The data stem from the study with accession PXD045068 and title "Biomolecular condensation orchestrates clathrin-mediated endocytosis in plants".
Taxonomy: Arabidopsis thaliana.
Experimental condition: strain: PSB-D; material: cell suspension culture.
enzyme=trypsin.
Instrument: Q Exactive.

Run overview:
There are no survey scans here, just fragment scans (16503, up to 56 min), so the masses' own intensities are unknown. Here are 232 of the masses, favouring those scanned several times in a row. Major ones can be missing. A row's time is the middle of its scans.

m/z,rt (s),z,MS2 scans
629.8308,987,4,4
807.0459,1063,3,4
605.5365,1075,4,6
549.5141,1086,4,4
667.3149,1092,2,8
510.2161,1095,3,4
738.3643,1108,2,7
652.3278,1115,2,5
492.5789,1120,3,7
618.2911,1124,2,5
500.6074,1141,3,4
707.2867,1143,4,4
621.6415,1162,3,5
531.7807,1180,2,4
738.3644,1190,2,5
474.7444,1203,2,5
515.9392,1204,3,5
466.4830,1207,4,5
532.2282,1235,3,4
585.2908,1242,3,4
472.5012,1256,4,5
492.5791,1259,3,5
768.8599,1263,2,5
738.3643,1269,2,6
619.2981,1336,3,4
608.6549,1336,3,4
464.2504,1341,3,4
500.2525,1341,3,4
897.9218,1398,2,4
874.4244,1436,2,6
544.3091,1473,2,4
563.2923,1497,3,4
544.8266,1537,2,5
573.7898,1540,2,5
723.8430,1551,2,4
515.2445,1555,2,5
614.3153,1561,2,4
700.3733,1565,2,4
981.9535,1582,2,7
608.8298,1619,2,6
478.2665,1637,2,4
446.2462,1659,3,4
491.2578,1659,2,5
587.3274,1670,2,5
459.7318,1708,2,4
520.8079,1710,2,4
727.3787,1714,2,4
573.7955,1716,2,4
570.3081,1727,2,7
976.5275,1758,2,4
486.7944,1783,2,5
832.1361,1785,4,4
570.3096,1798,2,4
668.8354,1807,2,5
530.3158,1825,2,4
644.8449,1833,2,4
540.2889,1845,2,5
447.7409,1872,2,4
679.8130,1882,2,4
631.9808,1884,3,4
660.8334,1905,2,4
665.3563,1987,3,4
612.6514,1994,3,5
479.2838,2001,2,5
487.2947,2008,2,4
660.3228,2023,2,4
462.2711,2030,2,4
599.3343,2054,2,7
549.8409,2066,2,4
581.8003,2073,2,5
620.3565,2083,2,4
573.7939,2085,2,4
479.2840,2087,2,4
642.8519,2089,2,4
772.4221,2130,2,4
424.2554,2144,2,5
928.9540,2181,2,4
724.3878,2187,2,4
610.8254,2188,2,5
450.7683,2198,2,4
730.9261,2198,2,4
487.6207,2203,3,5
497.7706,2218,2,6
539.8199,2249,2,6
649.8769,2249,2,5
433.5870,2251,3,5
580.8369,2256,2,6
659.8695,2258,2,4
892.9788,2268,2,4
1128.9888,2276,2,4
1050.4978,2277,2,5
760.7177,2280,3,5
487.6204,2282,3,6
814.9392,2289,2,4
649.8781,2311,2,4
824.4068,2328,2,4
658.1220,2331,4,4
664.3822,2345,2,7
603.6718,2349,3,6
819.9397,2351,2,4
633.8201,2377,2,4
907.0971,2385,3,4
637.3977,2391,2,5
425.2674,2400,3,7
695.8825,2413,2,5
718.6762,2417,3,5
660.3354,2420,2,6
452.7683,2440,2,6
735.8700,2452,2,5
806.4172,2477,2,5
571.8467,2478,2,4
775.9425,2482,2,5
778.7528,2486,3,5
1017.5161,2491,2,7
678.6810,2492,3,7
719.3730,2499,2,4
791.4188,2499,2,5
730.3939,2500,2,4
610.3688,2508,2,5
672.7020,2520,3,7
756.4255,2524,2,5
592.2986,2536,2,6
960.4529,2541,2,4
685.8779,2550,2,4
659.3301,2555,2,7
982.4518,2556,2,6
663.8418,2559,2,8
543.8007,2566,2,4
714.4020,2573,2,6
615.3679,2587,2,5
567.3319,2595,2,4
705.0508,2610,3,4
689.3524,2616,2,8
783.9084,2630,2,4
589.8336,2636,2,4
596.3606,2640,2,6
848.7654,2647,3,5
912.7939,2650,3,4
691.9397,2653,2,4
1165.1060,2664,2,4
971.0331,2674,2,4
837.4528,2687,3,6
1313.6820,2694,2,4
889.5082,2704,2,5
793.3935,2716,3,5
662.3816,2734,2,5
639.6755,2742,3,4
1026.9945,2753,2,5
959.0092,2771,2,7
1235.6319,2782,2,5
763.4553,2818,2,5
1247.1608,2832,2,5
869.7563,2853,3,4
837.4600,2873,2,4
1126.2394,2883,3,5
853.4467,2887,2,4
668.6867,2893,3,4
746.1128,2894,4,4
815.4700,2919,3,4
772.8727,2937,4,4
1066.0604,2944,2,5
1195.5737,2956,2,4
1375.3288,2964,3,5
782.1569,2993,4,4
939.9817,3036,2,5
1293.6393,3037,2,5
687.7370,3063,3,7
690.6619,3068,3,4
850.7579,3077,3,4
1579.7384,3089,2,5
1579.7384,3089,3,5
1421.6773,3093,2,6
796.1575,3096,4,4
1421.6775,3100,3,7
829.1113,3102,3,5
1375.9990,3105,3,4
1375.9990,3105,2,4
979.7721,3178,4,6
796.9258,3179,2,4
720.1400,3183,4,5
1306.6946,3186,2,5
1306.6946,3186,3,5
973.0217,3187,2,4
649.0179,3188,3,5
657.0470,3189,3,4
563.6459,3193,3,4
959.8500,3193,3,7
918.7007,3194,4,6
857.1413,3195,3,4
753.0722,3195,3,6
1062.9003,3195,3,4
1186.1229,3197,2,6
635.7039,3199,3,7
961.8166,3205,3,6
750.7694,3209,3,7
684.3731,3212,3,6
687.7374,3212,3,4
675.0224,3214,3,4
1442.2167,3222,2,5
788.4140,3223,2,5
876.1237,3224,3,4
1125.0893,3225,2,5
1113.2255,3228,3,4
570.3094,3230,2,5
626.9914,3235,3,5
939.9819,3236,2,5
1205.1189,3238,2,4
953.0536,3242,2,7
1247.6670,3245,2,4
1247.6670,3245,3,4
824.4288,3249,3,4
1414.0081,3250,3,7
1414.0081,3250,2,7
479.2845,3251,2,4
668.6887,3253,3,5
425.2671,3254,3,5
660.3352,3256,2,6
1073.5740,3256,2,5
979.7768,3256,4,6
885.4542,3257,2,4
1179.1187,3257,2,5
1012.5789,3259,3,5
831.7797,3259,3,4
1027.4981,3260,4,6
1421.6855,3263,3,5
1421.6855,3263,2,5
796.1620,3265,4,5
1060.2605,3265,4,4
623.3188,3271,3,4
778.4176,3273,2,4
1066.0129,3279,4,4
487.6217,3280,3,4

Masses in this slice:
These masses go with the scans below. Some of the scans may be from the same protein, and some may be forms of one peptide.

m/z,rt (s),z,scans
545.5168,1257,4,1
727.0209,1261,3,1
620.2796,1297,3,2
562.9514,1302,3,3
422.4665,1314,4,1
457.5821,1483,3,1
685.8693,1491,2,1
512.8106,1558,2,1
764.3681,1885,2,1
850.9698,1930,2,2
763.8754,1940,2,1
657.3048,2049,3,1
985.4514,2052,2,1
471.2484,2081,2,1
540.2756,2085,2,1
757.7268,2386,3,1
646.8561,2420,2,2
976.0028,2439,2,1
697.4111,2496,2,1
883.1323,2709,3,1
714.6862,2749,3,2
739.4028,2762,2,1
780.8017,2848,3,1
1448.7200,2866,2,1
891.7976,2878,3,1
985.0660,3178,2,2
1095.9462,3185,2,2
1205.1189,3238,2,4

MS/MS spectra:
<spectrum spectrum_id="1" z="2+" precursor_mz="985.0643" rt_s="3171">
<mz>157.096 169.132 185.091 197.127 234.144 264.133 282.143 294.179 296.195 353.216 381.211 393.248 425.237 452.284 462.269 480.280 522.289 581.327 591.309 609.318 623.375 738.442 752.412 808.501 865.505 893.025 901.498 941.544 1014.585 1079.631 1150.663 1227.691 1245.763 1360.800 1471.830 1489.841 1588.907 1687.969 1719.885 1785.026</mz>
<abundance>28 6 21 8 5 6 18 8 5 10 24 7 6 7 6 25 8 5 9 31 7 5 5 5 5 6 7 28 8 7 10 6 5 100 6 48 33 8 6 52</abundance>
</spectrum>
Assignment: SPPVVEPIATLLEYLLSK
Probability correct: 99%
Fragment annotation:
mz,ion
157.096,a2
169.132,internal PV-CO
185.091,b2
197.127,internal PV
234.144,y2
264.133,b3-H2O
282.143,b3
294.179,internal PPV
296.195,internal PVV
353.216,a4
381.211,b4
393.248,internal PPVV
425.237,internal PVVE
452.284,a5
462.269,b5-H2O
480.280,b5
522.289,internal PPVVE
581.327,a6
591.309,b6-H2O
609.318,b6
623.375,y5
752.412,y6
865.505,y7
893.025,y16 2+
941.544,y17 2+
1079.631,y9
1150.663,y10
1360.800,y12
1471.830,y13-H2O
1489.841,y13
1588.907,y14
1687.969,y15
1785.026,y16

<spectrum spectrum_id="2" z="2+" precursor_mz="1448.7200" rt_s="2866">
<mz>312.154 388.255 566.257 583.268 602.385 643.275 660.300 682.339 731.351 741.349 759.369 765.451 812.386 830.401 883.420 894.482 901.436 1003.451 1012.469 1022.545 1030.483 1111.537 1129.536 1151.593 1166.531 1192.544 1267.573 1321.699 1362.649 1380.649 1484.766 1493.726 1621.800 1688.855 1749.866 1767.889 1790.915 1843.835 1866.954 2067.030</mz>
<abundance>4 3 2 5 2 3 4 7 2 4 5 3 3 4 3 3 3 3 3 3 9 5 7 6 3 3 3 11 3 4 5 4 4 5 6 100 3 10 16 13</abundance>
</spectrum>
Assignment: VFSNPDVAAEVPWYGIEQEYTLLQK
Probability correct: 99%
Fragment annotation:
mz,ion
312.154,internal PDV
388.255,y3
583.268,internal PDVAAE
602.385,y5
643.275,b6-NH3
660.300,b6
741.349,b7-H2O
759.369,b7
765.451,y6
812.386,b8-H2O
830.401,b8
883.420,b9-H2O
894.482,y7
901.436,b9
1012.469,b10-H2O
1022.545,y8
1030.483,b10
1111.537,b11-H2O
1129.536,b11
1151.593,y9
1321.699,y11
1484.766,y12
1749.866,y14-H2O
1767.889,y14
1866.954,y15
2067.030,y17

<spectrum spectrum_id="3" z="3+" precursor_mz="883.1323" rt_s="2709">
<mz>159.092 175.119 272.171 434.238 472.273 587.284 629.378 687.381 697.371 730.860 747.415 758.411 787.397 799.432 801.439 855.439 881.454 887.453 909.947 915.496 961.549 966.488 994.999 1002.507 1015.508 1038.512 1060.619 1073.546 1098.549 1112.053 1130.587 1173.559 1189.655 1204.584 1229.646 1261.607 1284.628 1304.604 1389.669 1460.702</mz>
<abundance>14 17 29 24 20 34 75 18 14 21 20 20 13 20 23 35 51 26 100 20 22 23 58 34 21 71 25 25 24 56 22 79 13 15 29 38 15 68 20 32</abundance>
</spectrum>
Assignment: HLSPNVVTLVEQEANTNTAPFLPR
Probability correct: 90%
Fragment annotation:
mz,ion
175.119,y1
272.171,y2
472.273,b9-H2O 2+
629.378,y5
747.415,b7
915.496,y8
961.549,b9
1060.619,b10
1130.587,y10
1189.655,b11

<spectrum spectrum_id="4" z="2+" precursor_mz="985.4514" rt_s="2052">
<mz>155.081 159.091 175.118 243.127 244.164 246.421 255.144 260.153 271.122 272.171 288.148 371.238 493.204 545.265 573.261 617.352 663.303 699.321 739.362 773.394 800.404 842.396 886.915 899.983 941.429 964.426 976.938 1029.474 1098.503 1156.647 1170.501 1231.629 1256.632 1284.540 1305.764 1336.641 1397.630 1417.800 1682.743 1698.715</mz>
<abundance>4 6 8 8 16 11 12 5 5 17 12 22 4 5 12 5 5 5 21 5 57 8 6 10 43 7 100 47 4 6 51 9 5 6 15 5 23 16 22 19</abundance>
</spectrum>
Assignment: RMPGMPGVDNDNWEVPR
Probability correct: 98%
Fragment annotation:
mz,ion
155.081,internal PG
159.091,imm(W)
175.118,y1
255.144,y2-NH3
260.153,a2
271.122,b2-NH3
272.171,y2
288.148,b2
371.238,y3
545.265,a5
573.261,b5
699.321,y12 2+
800.404,y6
941.429,b9
976.938,parent-NH3 2+
1029.474,y8
1170.501,b11
1284.540,b12
1397.630,y12
1682.743,y15
1698.715,b15

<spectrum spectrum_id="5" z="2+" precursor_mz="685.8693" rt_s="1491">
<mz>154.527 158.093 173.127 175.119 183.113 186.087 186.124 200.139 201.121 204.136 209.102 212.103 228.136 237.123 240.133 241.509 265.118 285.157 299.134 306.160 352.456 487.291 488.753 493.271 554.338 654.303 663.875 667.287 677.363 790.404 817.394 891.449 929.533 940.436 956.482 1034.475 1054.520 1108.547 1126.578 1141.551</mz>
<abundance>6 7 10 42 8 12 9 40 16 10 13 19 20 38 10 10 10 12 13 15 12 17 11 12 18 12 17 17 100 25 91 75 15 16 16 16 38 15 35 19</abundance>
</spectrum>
Assignment: NLGLRPGATANMR
Probability correct: 90%
Fragment annotation:
mz,ion
158.093,y1-NH3
175.119,y1
186.087,internal AN
200.139,a2
228.136,b2
285.157,b3
306.160,y2
554.338,b5
677.363,parent-NH3 2+
817.394,y8
956.482,y9-NH3
1126.578,y11-NH3

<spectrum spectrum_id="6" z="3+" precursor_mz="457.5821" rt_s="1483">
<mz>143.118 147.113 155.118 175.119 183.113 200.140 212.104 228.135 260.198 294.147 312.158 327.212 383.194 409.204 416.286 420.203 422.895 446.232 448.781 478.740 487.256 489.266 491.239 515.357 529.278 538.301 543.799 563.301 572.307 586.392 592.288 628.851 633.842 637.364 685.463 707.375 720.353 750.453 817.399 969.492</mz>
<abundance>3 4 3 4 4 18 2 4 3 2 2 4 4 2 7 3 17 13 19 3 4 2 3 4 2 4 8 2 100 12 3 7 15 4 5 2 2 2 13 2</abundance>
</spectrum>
The same neutral mass as scan 5, in a different charge state and at about the same time. Recurring here: that scan's b2, y1 and y8.
Assignment: NLGLRPGATANMR
Probability correct: 99%
Fragment annotation:
mz,ion
175.119,y1
200.140,a2
228.135,b2
327.212,internal GLR
409.204,y8 2+
420.203,y3
478.740,y9-NH3 2+
487.256,y9 2+
491.239,y4
543.799,y10 2+
563.301,y11-H2O 2+
572.307,y11 2+
592.288,y5
628.851,y12 2+
720.353,y7
817.399,y8

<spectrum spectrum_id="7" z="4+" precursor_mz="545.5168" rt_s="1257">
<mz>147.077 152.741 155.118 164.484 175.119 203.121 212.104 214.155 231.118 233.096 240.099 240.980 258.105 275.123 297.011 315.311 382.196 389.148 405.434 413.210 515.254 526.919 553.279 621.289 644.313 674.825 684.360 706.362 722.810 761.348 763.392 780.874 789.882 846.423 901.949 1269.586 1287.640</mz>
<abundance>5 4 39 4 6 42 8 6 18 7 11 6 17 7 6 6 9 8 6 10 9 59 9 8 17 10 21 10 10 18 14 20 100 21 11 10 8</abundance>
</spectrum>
Assignment: VMEQLPGHHGATGTGGVHHEK
Probability correct: 90%
Fragment annotation:
mz,ion
203.121,a2
231.118,b2
382.196,y7 2+
389.148,internal MEQ
413.210,y3
515.254,b9 2+
526.919,y16 3+
621.289,b12-NH3 2+
644.313,y13 2+
706.362,y6
763.392,y7
780.874,y16-H2O 2+
789.882,y16 2+
846.423,y17 2+
901.949,y18-NH3 2+
1269.586,y13-H2O
1287.640,y13

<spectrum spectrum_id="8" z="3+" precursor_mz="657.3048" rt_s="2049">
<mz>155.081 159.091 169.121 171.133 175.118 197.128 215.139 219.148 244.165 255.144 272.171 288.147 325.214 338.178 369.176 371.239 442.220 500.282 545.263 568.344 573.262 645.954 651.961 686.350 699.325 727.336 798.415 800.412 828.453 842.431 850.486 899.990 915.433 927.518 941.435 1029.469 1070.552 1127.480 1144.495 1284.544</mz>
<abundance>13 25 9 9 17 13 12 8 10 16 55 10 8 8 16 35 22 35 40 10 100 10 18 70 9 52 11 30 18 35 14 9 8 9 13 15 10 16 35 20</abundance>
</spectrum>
The same neutral mass as scan 4, at another charge and at about the same time. Shared peaks include that scan's b9, b12, y1, y2, y3, y6, y8 and y12 2+.
Assignment: RMPGMPGVDNDNWEVPR
Probability correct: 99%
Fragment annotation:
mz,ion
155.081,internal PG
159.091,imm(W)
175.118,y1
197.128,internal VP
255.144,y2-NH3
272.171,y2
288.147,b2
369.176,internal PGVD
371.239,y3
442.220,b4
500.282,y4
545.263,a5
573.262,b5
686.350,y5
699.325,y12 2+
727.336,b7
800.412,y6
915.433,y7
941.435,b9
1029.469,y8
1127.480,y9-NH3
1144.495,y9
1284.544,b12

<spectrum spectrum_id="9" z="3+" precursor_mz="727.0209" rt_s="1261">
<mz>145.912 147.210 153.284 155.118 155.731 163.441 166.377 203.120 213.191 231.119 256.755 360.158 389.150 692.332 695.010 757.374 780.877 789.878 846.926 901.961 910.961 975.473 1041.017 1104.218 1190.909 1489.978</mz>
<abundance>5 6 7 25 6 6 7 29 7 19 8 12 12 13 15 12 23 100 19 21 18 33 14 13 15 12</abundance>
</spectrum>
Assignment: VMEQLPGHHGATGTGGVHHEK
Probability correct: 60%
Also possible: other, 40%
Fragment annotation:
mz,ion
203.120,a2
231.119,b2
360.158,b3
389.150,internal MEQ
780.877,y16-H2O 2+
789.878,y16 2+

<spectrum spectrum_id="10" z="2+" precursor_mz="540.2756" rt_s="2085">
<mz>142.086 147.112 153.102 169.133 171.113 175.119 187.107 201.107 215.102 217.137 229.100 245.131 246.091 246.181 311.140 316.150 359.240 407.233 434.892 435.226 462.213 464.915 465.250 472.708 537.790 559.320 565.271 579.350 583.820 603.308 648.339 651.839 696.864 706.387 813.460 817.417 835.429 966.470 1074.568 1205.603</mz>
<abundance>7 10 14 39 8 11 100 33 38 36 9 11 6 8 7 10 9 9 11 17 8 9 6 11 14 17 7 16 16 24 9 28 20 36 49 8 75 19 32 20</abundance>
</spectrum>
Assignment: LMEFAEALR
Probability correct: 90%
Fragment annotation:
mz,ion
175.119,y1
217.137,a2
245.131,b2
359.240,y3
559.320,y5
706.387,y6
817.417,y7-H2O
835.429,y7
966.470,y8

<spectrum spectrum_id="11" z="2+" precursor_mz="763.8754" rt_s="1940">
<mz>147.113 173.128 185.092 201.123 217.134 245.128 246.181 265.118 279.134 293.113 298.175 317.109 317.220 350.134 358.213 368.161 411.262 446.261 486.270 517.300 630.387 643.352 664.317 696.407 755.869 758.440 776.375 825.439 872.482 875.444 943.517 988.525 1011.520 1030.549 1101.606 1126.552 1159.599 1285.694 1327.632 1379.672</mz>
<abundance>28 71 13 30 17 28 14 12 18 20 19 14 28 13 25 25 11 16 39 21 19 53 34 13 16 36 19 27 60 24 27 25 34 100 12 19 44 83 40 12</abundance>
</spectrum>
Assignment: FGYESANGAIAEAVK
Probability correct: 99%
Fragment annotation:
mz,ion
147.113,y1
246.181,y2
317.220,y3
350.134,internal GYE
368.161,b3
446.261,y4
517.300,y5
630.387,y6
758.440,y8
872.482,y9
943.517,y10
1030.549,y11
1159.599,y12
1379.672,y14
Likely interfering peptide: SLSNDWEEHLAVK [z=2] - b2 201.123, y6 696.407, y8 1011.520, y9 1126.552, y11 1327.632

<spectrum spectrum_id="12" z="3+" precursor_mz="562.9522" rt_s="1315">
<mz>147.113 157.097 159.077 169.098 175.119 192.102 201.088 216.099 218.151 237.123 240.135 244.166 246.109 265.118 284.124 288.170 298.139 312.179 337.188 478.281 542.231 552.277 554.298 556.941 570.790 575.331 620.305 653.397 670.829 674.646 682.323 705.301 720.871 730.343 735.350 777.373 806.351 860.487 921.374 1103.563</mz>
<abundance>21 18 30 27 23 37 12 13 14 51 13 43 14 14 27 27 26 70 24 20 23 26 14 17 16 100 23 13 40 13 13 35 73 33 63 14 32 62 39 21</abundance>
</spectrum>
Assignment: KVKPAEIDTYDDHR
Probability correct: 99%
Fragment annotation:
mz,ion
175.119,y1
298.139,internal PAE
312.179,y2
542.231,y4
556.941,parent-H2O 3+
653.397,b6
705.301,y5
730.343,y12 2+
806.351,y6
921.374,y7

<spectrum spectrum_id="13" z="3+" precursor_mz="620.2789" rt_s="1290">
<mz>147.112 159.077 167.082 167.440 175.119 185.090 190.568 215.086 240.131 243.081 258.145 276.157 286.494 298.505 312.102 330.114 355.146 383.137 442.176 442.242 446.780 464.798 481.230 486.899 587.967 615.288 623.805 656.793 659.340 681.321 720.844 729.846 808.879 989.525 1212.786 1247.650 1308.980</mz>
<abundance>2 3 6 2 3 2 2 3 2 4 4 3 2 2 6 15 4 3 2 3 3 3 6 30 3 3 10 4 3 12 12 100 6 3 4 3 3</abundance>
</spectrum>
Assignment: [Gln->pyro-Glu]-QMSAPDQEAERNDKEK
Probability correct: 90%
Fragment annotation:
mz,ion
147.112,y1
159.077,internal SA
215.086,a2
243.081,b2
258.145,y2-H2O
276.157,y2
312.102,b3-H2O
330.114,b3
383.137,b4-H2O
615.288,y10-NH3 2+
623.805,y10 2+
681.321,y11 2+
720.844,y12-H2O 2+
729.846,y12 2+
808.879,y14 2+

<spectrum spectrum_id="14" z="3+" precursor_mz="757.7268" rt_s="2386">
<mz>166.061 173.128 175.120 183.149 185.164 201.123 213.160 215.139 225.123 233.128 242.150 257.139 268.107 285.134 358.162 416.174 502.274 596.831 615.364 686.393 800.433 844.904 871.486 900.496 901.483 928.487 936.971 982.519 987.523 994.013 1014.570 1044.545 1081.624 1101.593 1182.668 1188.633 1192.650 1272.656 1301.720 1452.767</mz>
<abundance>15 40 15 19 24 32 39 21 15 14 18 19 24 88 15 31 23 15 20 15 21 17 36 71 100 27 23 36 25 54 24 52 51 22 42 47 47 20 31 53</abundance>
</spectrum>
Assignment: FHMAGFKPYPLSSYVNATIK
Probability correct: 90%
Fragment annotation:
mz,ion
257.139,a2
285.134,b2
416.174,b3
596.831,y11 2+
928.487,y17 2+
982.519,y9
994.013,y18 2+
1192.650,y11
1452.767,y13

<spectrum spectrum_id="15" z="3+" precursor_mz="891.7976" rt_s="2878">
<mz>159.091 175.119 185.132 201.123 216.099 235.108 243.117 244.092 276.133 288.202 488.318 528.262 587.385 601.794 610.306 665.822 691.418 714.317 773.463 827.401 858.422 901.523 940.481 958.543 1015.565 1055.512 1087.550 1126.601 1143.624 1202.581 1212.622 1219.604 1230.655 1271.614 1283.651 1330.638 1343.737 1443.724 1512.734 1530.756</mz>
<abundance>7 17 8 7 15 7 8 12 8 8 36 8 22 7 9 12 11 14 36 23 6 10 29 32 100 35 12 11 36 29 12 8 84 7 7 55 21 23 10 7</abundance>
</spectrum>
Assignment: NESFVHIIDFQISQGGQWVSLIR
Probability correct: 99%
Fragment annotation:
mz,ion
159.091,imm(W)
175.119,y1
201.123,internal IS
216.099,a2
235.108,internal SF
244.092,b2
276.133,internal FQ
288.202,y2
488.318,y4
528.262,b9 2+
587.385,y5
601.794,b10 2+
665.822,b11 2+
714.317,b6
773.463,y6
827.401,b7
858.422,b15 2+
901.523,y7
940.481,b8
958.543,y8
1015.565,y9
1055.512,b9
1126.601,y10-NH3
1143.624,y10
1202.581,b10
1230.655,y11
1330.638,b11
1343.737,y12
1443.724,b12
1512.734,b13-H2O
1530.756,b13

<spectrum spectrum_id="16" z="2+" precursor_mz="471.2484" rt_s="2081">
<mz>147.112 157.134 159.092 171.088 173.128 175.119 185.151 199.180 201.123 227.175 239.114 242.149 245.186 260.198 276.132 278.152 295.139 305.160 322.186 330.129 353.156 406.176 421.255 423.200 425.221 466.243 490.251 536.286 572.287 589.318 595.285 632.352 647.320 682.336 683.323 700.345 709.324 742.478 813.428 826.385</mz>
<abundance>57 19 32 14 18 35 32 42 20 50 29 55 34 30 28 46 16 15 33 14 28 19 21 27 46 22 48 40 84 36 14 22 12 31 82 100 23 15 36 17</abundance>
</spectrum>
Assignment: GAIQFFMK
Probability correct: 99%
Fragment annotation:
mz,ion
147.112,y1
242.149,b3
278.152,y2
423.200,internal QFF
425.221,y3
536.286,internal IQFF
572.287,y4
647.320,b6-NH3
683.323,y5-NH3
700.345,y5
813.428,y6

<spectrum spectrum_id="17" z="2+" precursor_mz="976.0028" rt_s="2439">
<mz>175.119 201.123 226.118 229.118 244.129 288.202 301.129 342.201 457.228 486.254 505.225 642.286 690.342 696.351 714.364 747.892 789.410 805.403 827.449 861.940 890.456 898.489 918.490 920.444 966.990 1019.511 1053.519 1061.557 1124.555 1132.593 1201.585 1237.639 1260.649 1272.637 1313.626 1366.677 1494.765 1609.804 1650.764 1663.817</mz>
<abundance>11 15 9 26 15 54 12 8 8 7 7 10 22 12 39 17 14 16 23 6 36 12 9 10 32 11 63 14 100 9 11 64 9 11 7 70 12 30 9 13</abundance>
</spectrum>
Assignment: DIIDKEIAYTVSAEDIR
Probability correct: 99%
Fragment annotation:
mz,ion
175.119,y1
201.123,a2
229.118,b2
244.129,internal DK
288.202,y2
342.201,b3
457.228,b4
486.254,internal IDKE
690.342,y6
696.351,b6-H2O
714.364,b6
747.892,y13 2+
789.410,y7
805.403,y14 2+
827.449,b7
861.940,y15 2+
890.456,y8
898.489,b8
918.490,y16 2+
966.990,parent-H2O 2+
1053.519,y9
1061.557,b9
1124.555,y10
1237.639,y11
1366.677,y12
1494.765,y13
1609.804,y14
1663.817,b15

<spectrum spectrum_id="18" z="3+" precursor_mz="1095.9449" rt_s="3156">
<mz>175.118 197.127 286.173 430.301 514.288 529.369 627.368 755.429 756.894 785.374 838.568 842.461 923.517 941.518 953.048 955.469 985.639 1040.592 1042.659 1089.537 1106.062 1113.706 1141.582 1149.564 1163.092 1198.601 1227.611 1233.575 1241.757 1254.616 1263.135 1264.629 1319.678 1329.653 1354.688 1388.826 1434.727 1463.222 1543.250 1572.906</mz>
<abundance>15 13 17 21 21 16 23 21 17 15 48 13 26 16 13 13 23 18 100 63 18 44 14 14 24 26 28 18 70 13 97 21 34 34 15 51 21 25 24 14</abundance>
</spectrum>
Assignment: TAIVELQSVVAESNAAQLAFGAAGFPVIVGILK with an M+2 precursor
Probability correct: 50%
Also possible: TAIVELQSVVAESNAAQ[Deamidated]LAFGAAGFPVIVGILK with an M+1 precursor, 25%; TAIVELQSVVAESN[Deamidated]AAQLAFGAAGFPVIVGILK with an M+1 precursor, 10%
Fragment annotation (first sequence):
mz,ion
197.127,internal PV
286.173,b3
430.301,y4
514.288,b5
529.369,y5
627.368,b6
755.429,b7
838.568,y8
842.461,b8
923.517,b9-H2O
941.518,b9
985.639,y9
1040.592,b10
1042.659,y10
1113.706,y11
1241.757,y13
1388.826,y14

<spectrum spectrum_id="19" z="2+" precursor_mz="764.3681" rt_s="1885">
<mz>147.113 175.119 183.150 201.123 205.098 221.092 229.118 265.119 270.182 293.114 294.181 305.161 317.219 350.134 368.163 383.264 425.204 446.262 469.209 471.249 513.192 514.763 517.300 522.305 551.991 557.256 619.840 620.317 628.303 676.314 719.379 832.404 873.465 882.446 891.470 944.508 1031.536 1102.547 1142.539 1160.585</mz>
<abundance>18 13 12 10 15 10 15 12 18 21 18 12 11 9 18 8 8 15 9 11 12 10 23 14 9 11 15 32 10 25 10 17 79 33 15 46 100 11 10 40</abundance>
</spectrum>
Compared with scan 11, this peptide measures about 0.99 Da heavier. The peaks in common include scan 11's b3, y1, y3, y4 and y5. Shifted by that mass: scan 11's y9 to 873.465, y10 to 944.508, y11 to 1031.536, y12 to 1160.585.
Assignment: FGYESAN[Deamidated]GAIAEAVK
Probability correct: 90%
Fragment annotation:
mz,ion
147.113,y1
205.098,b2
221.092,internal GY
265.119,internal YE-CO
293.114,internal YE
317.219,y3
350.134,internal GYE
368.163,b3
446.262,y4
517.300,y5
873.465,y9
944.508,y10
1031.536,y11
1160.585,y12

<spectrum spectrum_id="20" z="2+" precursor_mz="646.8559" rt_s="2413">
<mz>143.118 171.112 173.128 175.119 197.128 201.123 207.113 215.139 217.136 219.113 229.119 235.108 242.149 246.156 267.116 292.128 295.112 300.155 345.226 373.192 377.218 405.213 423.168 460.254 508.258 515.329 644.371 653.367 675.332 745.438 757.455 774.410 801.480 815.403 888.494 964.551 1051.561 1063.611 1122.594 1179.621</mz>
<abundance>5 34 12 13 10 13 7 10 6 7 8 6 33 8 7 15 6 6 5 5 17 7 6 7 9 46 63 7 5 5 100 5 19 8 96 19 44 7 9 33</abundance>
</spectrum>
Assignment: LGAYMLEGLVAR
Probability correct: 99%
Fragment annotation:
mz,ion
143.118,a2
171.112,b2
175.119,y1
207.113,internal AY-CO
235.108,internal AY
242.149,b3
246.156,y2
267.116,internal YM-CO
292.128,internal GAY
295.112,internal YM
300.155,internal LEG
345.226,y3
377.218,a4
405.213,b4
423.168,internal GAYM
515.329,y5
644.371,y6
757.455,y7
888.494,y8
1051.561,y9
1122.594,y10
1179.621,y11

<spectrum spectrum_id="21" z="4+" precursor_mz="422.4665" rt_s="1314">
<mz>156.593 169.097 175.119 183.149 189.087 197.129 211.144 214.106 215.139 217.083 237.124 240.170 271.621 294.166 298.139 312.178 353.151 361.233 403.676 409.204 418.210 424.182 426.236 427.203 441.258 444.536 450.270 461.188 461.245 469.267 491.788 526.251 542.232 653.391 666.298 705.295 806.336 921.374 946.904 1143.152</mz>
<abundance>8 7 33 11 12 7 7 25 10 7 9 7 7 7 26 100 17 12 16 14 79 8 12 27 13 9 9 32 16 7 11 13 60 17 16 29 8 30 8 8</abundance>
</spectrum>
The same neutral mass as scan 12, in a different charge state and at about the same time. The peaks in common include that scan's b6, y1, y2, y4, y5, y6 and y7.
Assignment: KVKPAEIDTYDDHR
Probability correct: 99%
Fragment annotation:
mz,ion
156.593,y2 2+
169.097,internal PA
175.119,y1
189.087,internal DT-CO
211.144,b2-NH3
214.106,y3 2+
217.083,internal DT
271.621,y4 2+
294.166,y2-H2O
298.139,internal PAE
312.178,y2
353.151,y5 2+
403.676,y6 2+
418.210,parent-NH3 4+
426.236,internal KPAE
427.203,y3
441.258,b8 2+
444.536,y11 3+
461.188,y7 2+
491.788,b9 2+
526.251,internal PAEID
542.232,y4
653.391,b6
666.298,y11 2+
705.295,y5
806.336,y6
921.374,y7

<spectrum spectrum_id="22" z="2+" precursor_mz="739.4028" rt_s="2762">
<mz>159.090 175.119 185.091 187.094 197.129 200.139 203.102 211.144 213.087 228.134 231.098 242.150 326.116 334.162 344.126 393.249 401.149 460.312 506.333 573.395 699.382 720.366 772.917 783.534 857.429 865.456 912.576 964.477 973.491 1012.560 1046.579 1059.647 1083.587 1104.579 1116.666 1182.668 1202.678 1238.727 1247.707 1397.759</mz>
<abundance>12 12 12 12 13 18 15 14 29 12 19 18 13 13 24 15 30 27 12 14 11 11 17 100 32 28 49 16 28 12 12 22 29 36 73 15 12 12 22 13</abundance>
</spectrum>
Assignment: ETMGFEPIISILK
Probability correct: 99%
Fragment annotation:
mz,ion
203.102,a2
211.144,internal PI
213.087,b2-H2O
231.098,b2
344.126,b3-H2O
401.149,b4-H2O
460.312,y4
573.395,y5
783.534,y7
912.576,y8
1059.647,y9
1116.666,y10
1247.707,y11

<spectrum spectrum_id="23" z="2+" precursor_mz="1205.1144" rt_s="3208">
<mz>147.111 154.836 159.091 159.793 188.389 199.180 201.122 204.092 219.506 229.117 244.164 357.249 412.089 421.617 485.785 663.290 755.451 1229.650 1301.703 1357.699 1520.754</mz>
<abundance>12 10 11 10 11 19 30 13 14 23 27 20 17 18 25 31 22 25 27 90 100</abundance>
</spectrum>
Assignment: DLETGFLLYGAMLDDIGIDLPK
Probability correct: 90%
Fragment annotation:
mz,ion
147.111,y1
201.122,a2
229.117,b2
244.164,y2
357.249,y3
663.290,b6
755.451,y7
1229.650,y11
1357.699,y13
1520.754,y14

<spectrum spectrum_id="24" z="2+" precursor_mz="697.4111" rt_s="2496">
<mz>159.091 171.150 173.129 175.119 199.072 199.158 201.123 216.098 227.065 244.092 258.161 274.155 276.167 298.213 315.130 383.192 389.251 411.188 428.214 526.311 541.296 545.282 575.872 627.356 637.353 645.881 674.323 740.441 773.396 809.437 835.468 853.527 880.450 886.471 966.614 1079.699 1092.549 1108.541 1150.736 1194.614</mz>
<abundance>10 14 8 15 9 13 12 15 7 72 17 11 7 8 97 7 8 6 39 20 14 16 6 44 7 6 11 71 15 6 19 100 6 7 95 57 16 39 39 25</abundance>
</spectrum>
Assignment: NEALLLLTHLTR
Probability correct: 99%
Fragment annotation:
mz,ion
175.119,y1
216.098,a2
227.065,b2-NH3
244.092,b2
258.161,y2-H2O
276.167,y2
298.213,internal ALL
315.130,b3
389.251,y3
411.188,b4-NH3
428.214,b4
526.311,y4
541.296,b5
575.872,y10 2+
627.356,y5
637.353,b6-NH3
740.441,y6
853.527,y7
966.614,y8
1079.699,y9
1150.736,y10

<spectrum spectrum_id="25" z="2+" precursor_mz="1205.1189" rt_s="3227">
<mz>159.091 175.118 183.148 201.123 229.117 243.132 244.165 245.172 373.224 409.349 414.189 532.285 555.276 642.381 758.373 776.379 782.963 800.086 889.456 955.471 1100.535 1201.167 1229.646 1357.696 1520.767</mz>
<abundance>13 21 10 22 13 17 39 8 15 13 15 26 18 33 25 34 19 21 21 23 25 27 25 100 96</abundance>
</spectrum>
The same precursor as scan 23 and at about the same time. Shared peaks include scan 23's b2, y2, y11, y13 and y14.
Assignment: DLETGFLLYGAMLDDIGIDLPK
Probability correct: 90%
Fragment annotation:
mz,ion
201.123,a2
229.117,b2
243.132,internal LE
244.165,y2
642.381,y6
758.373,b7-H2O
776.379,b7
889.456,b8
1229.646,y11
1357.696,y13
1520.767,y14

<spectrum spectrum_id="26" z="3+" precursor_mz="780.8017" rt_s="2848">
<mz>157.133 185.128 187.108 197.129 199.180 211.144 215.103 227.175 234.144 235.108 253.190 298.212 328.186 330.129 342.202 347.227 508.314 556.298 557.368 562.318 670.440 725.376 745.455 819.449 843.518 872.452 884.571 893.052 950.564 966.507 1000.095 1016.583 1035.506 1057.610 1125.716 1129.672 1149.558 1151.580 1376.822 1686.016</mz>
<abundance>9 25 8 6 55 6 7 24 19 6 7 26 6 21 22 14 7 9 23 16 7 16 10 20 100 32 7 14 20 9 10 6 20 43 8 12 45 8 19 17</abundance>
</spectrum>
Assignment: LIDVDVPVIGGHAGITILPLLSK
Probability correct: 99%
Fragment annotation:
mz,ion
187.108,internal DV-CO
197.129,internal VP
199.180,a2
211.144,internal LP
215.103,internal DV
227.175,b2
234.144,y2
328.186,internal IDV
330.129,internal DVD
342.202,b3
347.227,y3
556.298,b5
557.368,y5
670.440,y6
745.455,y15 2+
843.518,y17 2+
884.571,y8
893.052,y18 2+
950.564,y19 2+
1000.095,y20 2+
1057.610,y21 2+
1125.716,y11
1376.822,y14
1686.016,y17
Likely interfering peptide: LALLNYFYSQISK [z=2] - b2 185.128, b3 298.212, y5 562.318, y6 725.376, y7 872.452, y8 1035.506, y9 1149.558

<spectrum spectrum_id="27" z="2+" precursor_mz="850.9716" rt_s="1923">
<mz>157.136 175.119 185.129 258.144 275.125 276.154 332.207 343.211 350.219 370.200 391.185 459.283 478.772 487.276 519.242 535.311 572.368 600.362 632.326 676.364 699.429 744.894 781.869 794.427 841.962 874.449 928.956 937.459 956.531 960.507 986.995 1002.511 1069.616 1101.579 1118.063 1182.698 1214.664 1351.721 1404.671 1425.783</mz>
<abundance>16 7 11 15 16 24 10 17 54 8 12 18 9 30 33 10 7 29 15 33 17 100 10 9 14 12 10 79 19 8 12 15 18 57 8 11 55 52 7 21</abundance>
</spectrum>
Assignment: IVHHIVQELLGADEK
Probability correct: 99%
Fragment annotation:
mz,ion
258.144,y2-H2O
275.125,internal HH
276.154,y2
332.207,b3-H2O
350.219,b3
391.185,y3
459.283,a4
478.772,b8 2+
487.276,b4
519.242,y5
535.311,b9 2+
572.368,a5
600.362,b5
632.326,y6
676.364,y12 2+
699.429,b6
744.894,y13 2+
794.427,y14 2+
841.962,parent-H2O 2+
874.449,y8
956.531,b8
1002.511,y9
1069.616,b9
1101.579,y10
1182.698,b10
1214.664,y11
1351.721,y12
1425.783,b13

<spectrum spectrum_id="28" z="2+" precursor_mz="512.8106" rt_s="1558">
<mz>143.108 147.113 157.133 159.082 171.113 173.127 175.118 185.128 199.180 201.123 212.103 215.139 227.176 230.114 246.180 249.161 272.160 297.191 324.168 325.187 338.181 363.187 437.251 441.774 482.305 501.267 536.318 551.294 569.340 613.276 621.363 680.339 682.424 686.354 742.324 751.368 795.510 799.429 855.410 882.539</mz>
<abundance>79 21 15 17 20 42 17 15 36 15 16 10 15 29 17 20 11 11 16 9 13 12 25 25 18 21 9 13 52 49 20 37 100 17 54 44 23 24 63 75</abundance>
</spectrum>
Assignment: AASILSHVVK
Probability correct: 99%
Fragment annotation:
mz,ion
147.113,y1
212.103,b3-H2O
230.114,b3
246.180,y2
272.160,internal ASI
324.168,internal SHV
325.187,b4-H2O
338.181,internal LSH
437.251,internal LSHV
441.774,y8 2+
482.305,y4
569.340,y5
682.424,y6
795.510,y7
882.539,y8

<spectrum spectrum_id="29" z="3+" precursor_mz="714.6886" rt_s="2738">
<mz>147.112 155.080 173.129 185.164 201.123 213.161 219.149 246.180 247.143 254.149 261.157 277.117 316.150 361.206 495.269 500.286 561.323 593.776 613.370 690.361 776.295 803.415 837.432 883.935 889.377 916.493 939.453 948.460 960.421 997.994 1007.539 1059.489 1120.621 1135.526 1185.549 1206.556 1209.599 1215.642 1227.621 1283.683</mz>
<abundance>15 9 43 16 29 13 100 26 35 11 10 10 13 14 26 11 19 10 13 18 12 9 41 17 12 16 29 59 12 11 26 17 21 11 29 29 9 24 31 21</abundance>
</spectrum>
Assignment: FVETMNHYLAVFESIDVK
Probability correct: 99%
Fragment annotation:
mz,ion
147.112,y1
173.129,internal SI-CO
201.123,internal SI
219.149,a2
246.180,y2
247.143,b2
277.117,internal FE
316.150,internal SID
361.206,y3
495.269,y9-H2O 2+
561.323,y5
690.361,y6
837.432,y7
883.935,y15 2+
939.453,y16-H2O 2+
948.460,y16 2+
997.994,y17 2+
1007.539,y9
1120.621,y10
1135.526,b9
1206.556,b10
1283.683,y11

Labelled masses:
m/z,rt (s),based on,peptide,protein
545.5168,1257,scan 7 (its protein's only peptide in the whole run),VMEQLPGHHGATGTGGVHHEK,XERO2 (rests on one peptide)
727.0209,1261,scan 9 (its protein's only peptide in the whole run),VMEQLPGHHGATGTGGVHHEK (uncertain),"XERO2, if the peptide is right (rests on one peptide)"
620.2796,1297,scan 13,[Gln->pyro-Glu]-QMSAPDQEAERNDKEK,EIF(ISO)4G1
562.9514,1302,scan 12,KVKPAEIDTYDDHR,3-phosphoshikimate 1-carboxyvinyltransferase (A0A7G2DZ66)
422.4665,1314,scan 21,KVKPAEIDTYDDHR,3-phosphoshikimate 1-carboxyvinyltransferase (A0A7G2DZ66)
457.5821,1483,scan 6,NLGLRPGATANMR,EIF(ISO)4G1
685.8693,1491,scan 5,NLGLRPGATANMR,EIF(ISO)4G1
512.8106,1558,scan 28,AASILSHVVK,GC6
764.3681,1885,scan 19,FGYESAN[Deamidated]GAIAEAVK,SCL5
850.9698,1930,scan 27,IVHHIVQELLGADEK,EIF(ISO)4G1
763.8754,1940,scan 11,FGYESANGAIAEAVK,SCL5
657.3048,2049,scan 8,RMPGMPGVDNDNWEVPR,EIF(ISO)4G1
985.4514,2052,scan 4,RMPGMPGVDNDNWEVPR,EIF(ISO)4G1
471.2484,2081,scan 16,GAIQFFMK,HOP3
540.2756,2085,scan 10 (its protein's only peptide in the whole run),LMEFAEALR,COG3 (rests on one peptide)
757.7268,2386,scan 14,FHMAGFKPYPLSSYVNATIK,SCL5
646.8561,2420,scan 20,LGAYMLEGLVAR,SCL5 (or a close relative)
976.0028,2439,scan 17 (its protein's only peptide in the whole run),DIIDKEIAYTVSAEDIR,hypothetical protein (A0A7G2EQI7) (rests on one peptide)
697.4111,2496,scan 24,NEALLLLTHLTR,GC6
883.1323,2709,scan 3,HLSPNVVTLVEQEANTNTAPFLPR,SCL5
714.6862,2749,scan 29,FVETMNHYLAVFESIDVK,SCL5
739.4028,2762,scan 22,ETMGFEPIISILK,GC6
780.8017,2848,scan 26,LIDVDVPVIGGHAGITILPLLSK,At3g47520
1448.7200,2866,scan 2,VFSNPDVAAEVPWYGIEQEYTLLQK,GLN1-1
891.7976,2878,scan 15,NESFVHIIDFQISQGGQWVSLIR,SCL5
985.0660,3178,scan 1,SPPVVEPIATLLEYLLSK,EIF(ISO)4G1
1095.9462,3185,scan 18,TAIVELQSVVAESNAAQLAFGAAGFPVIVGILK with an M+2 precursor (uncertain),GC6
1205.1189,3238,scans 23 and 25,DLETGFLLYGAMLDDIGIDLPK,EIF(ISO)4G1

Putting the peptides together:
- Scans 1, 4, 5, 6, 8, 13, 23, 25 and 27: 6 peptides of Eukaryotic translation initiation factor isoform 4G-1 (EIF(ISO)4G1, Q93ZT6). These scans cover residues 320-335, 361-375, 464-476, 511-527, 665-682 and 689-710 of its 780 residues.
- Scans 3, 11, 14, 15, 19, 20 and 29: 6 peptides of Scarecrow-like protein 5 (SCL5, Q8H125). These scans cover residues 267-278, 316-353, 457-498 and 543-562 of its 597 residues. 1 of the peptides could also come from a close relative.
- Scans 18, 22, 24 and 28: 4 peptides of Golgin candidate 6 (GC6, B0F9L4). These scans cover residues 45-77, 186-197, 254-266 and 458-467 of its 914 residues.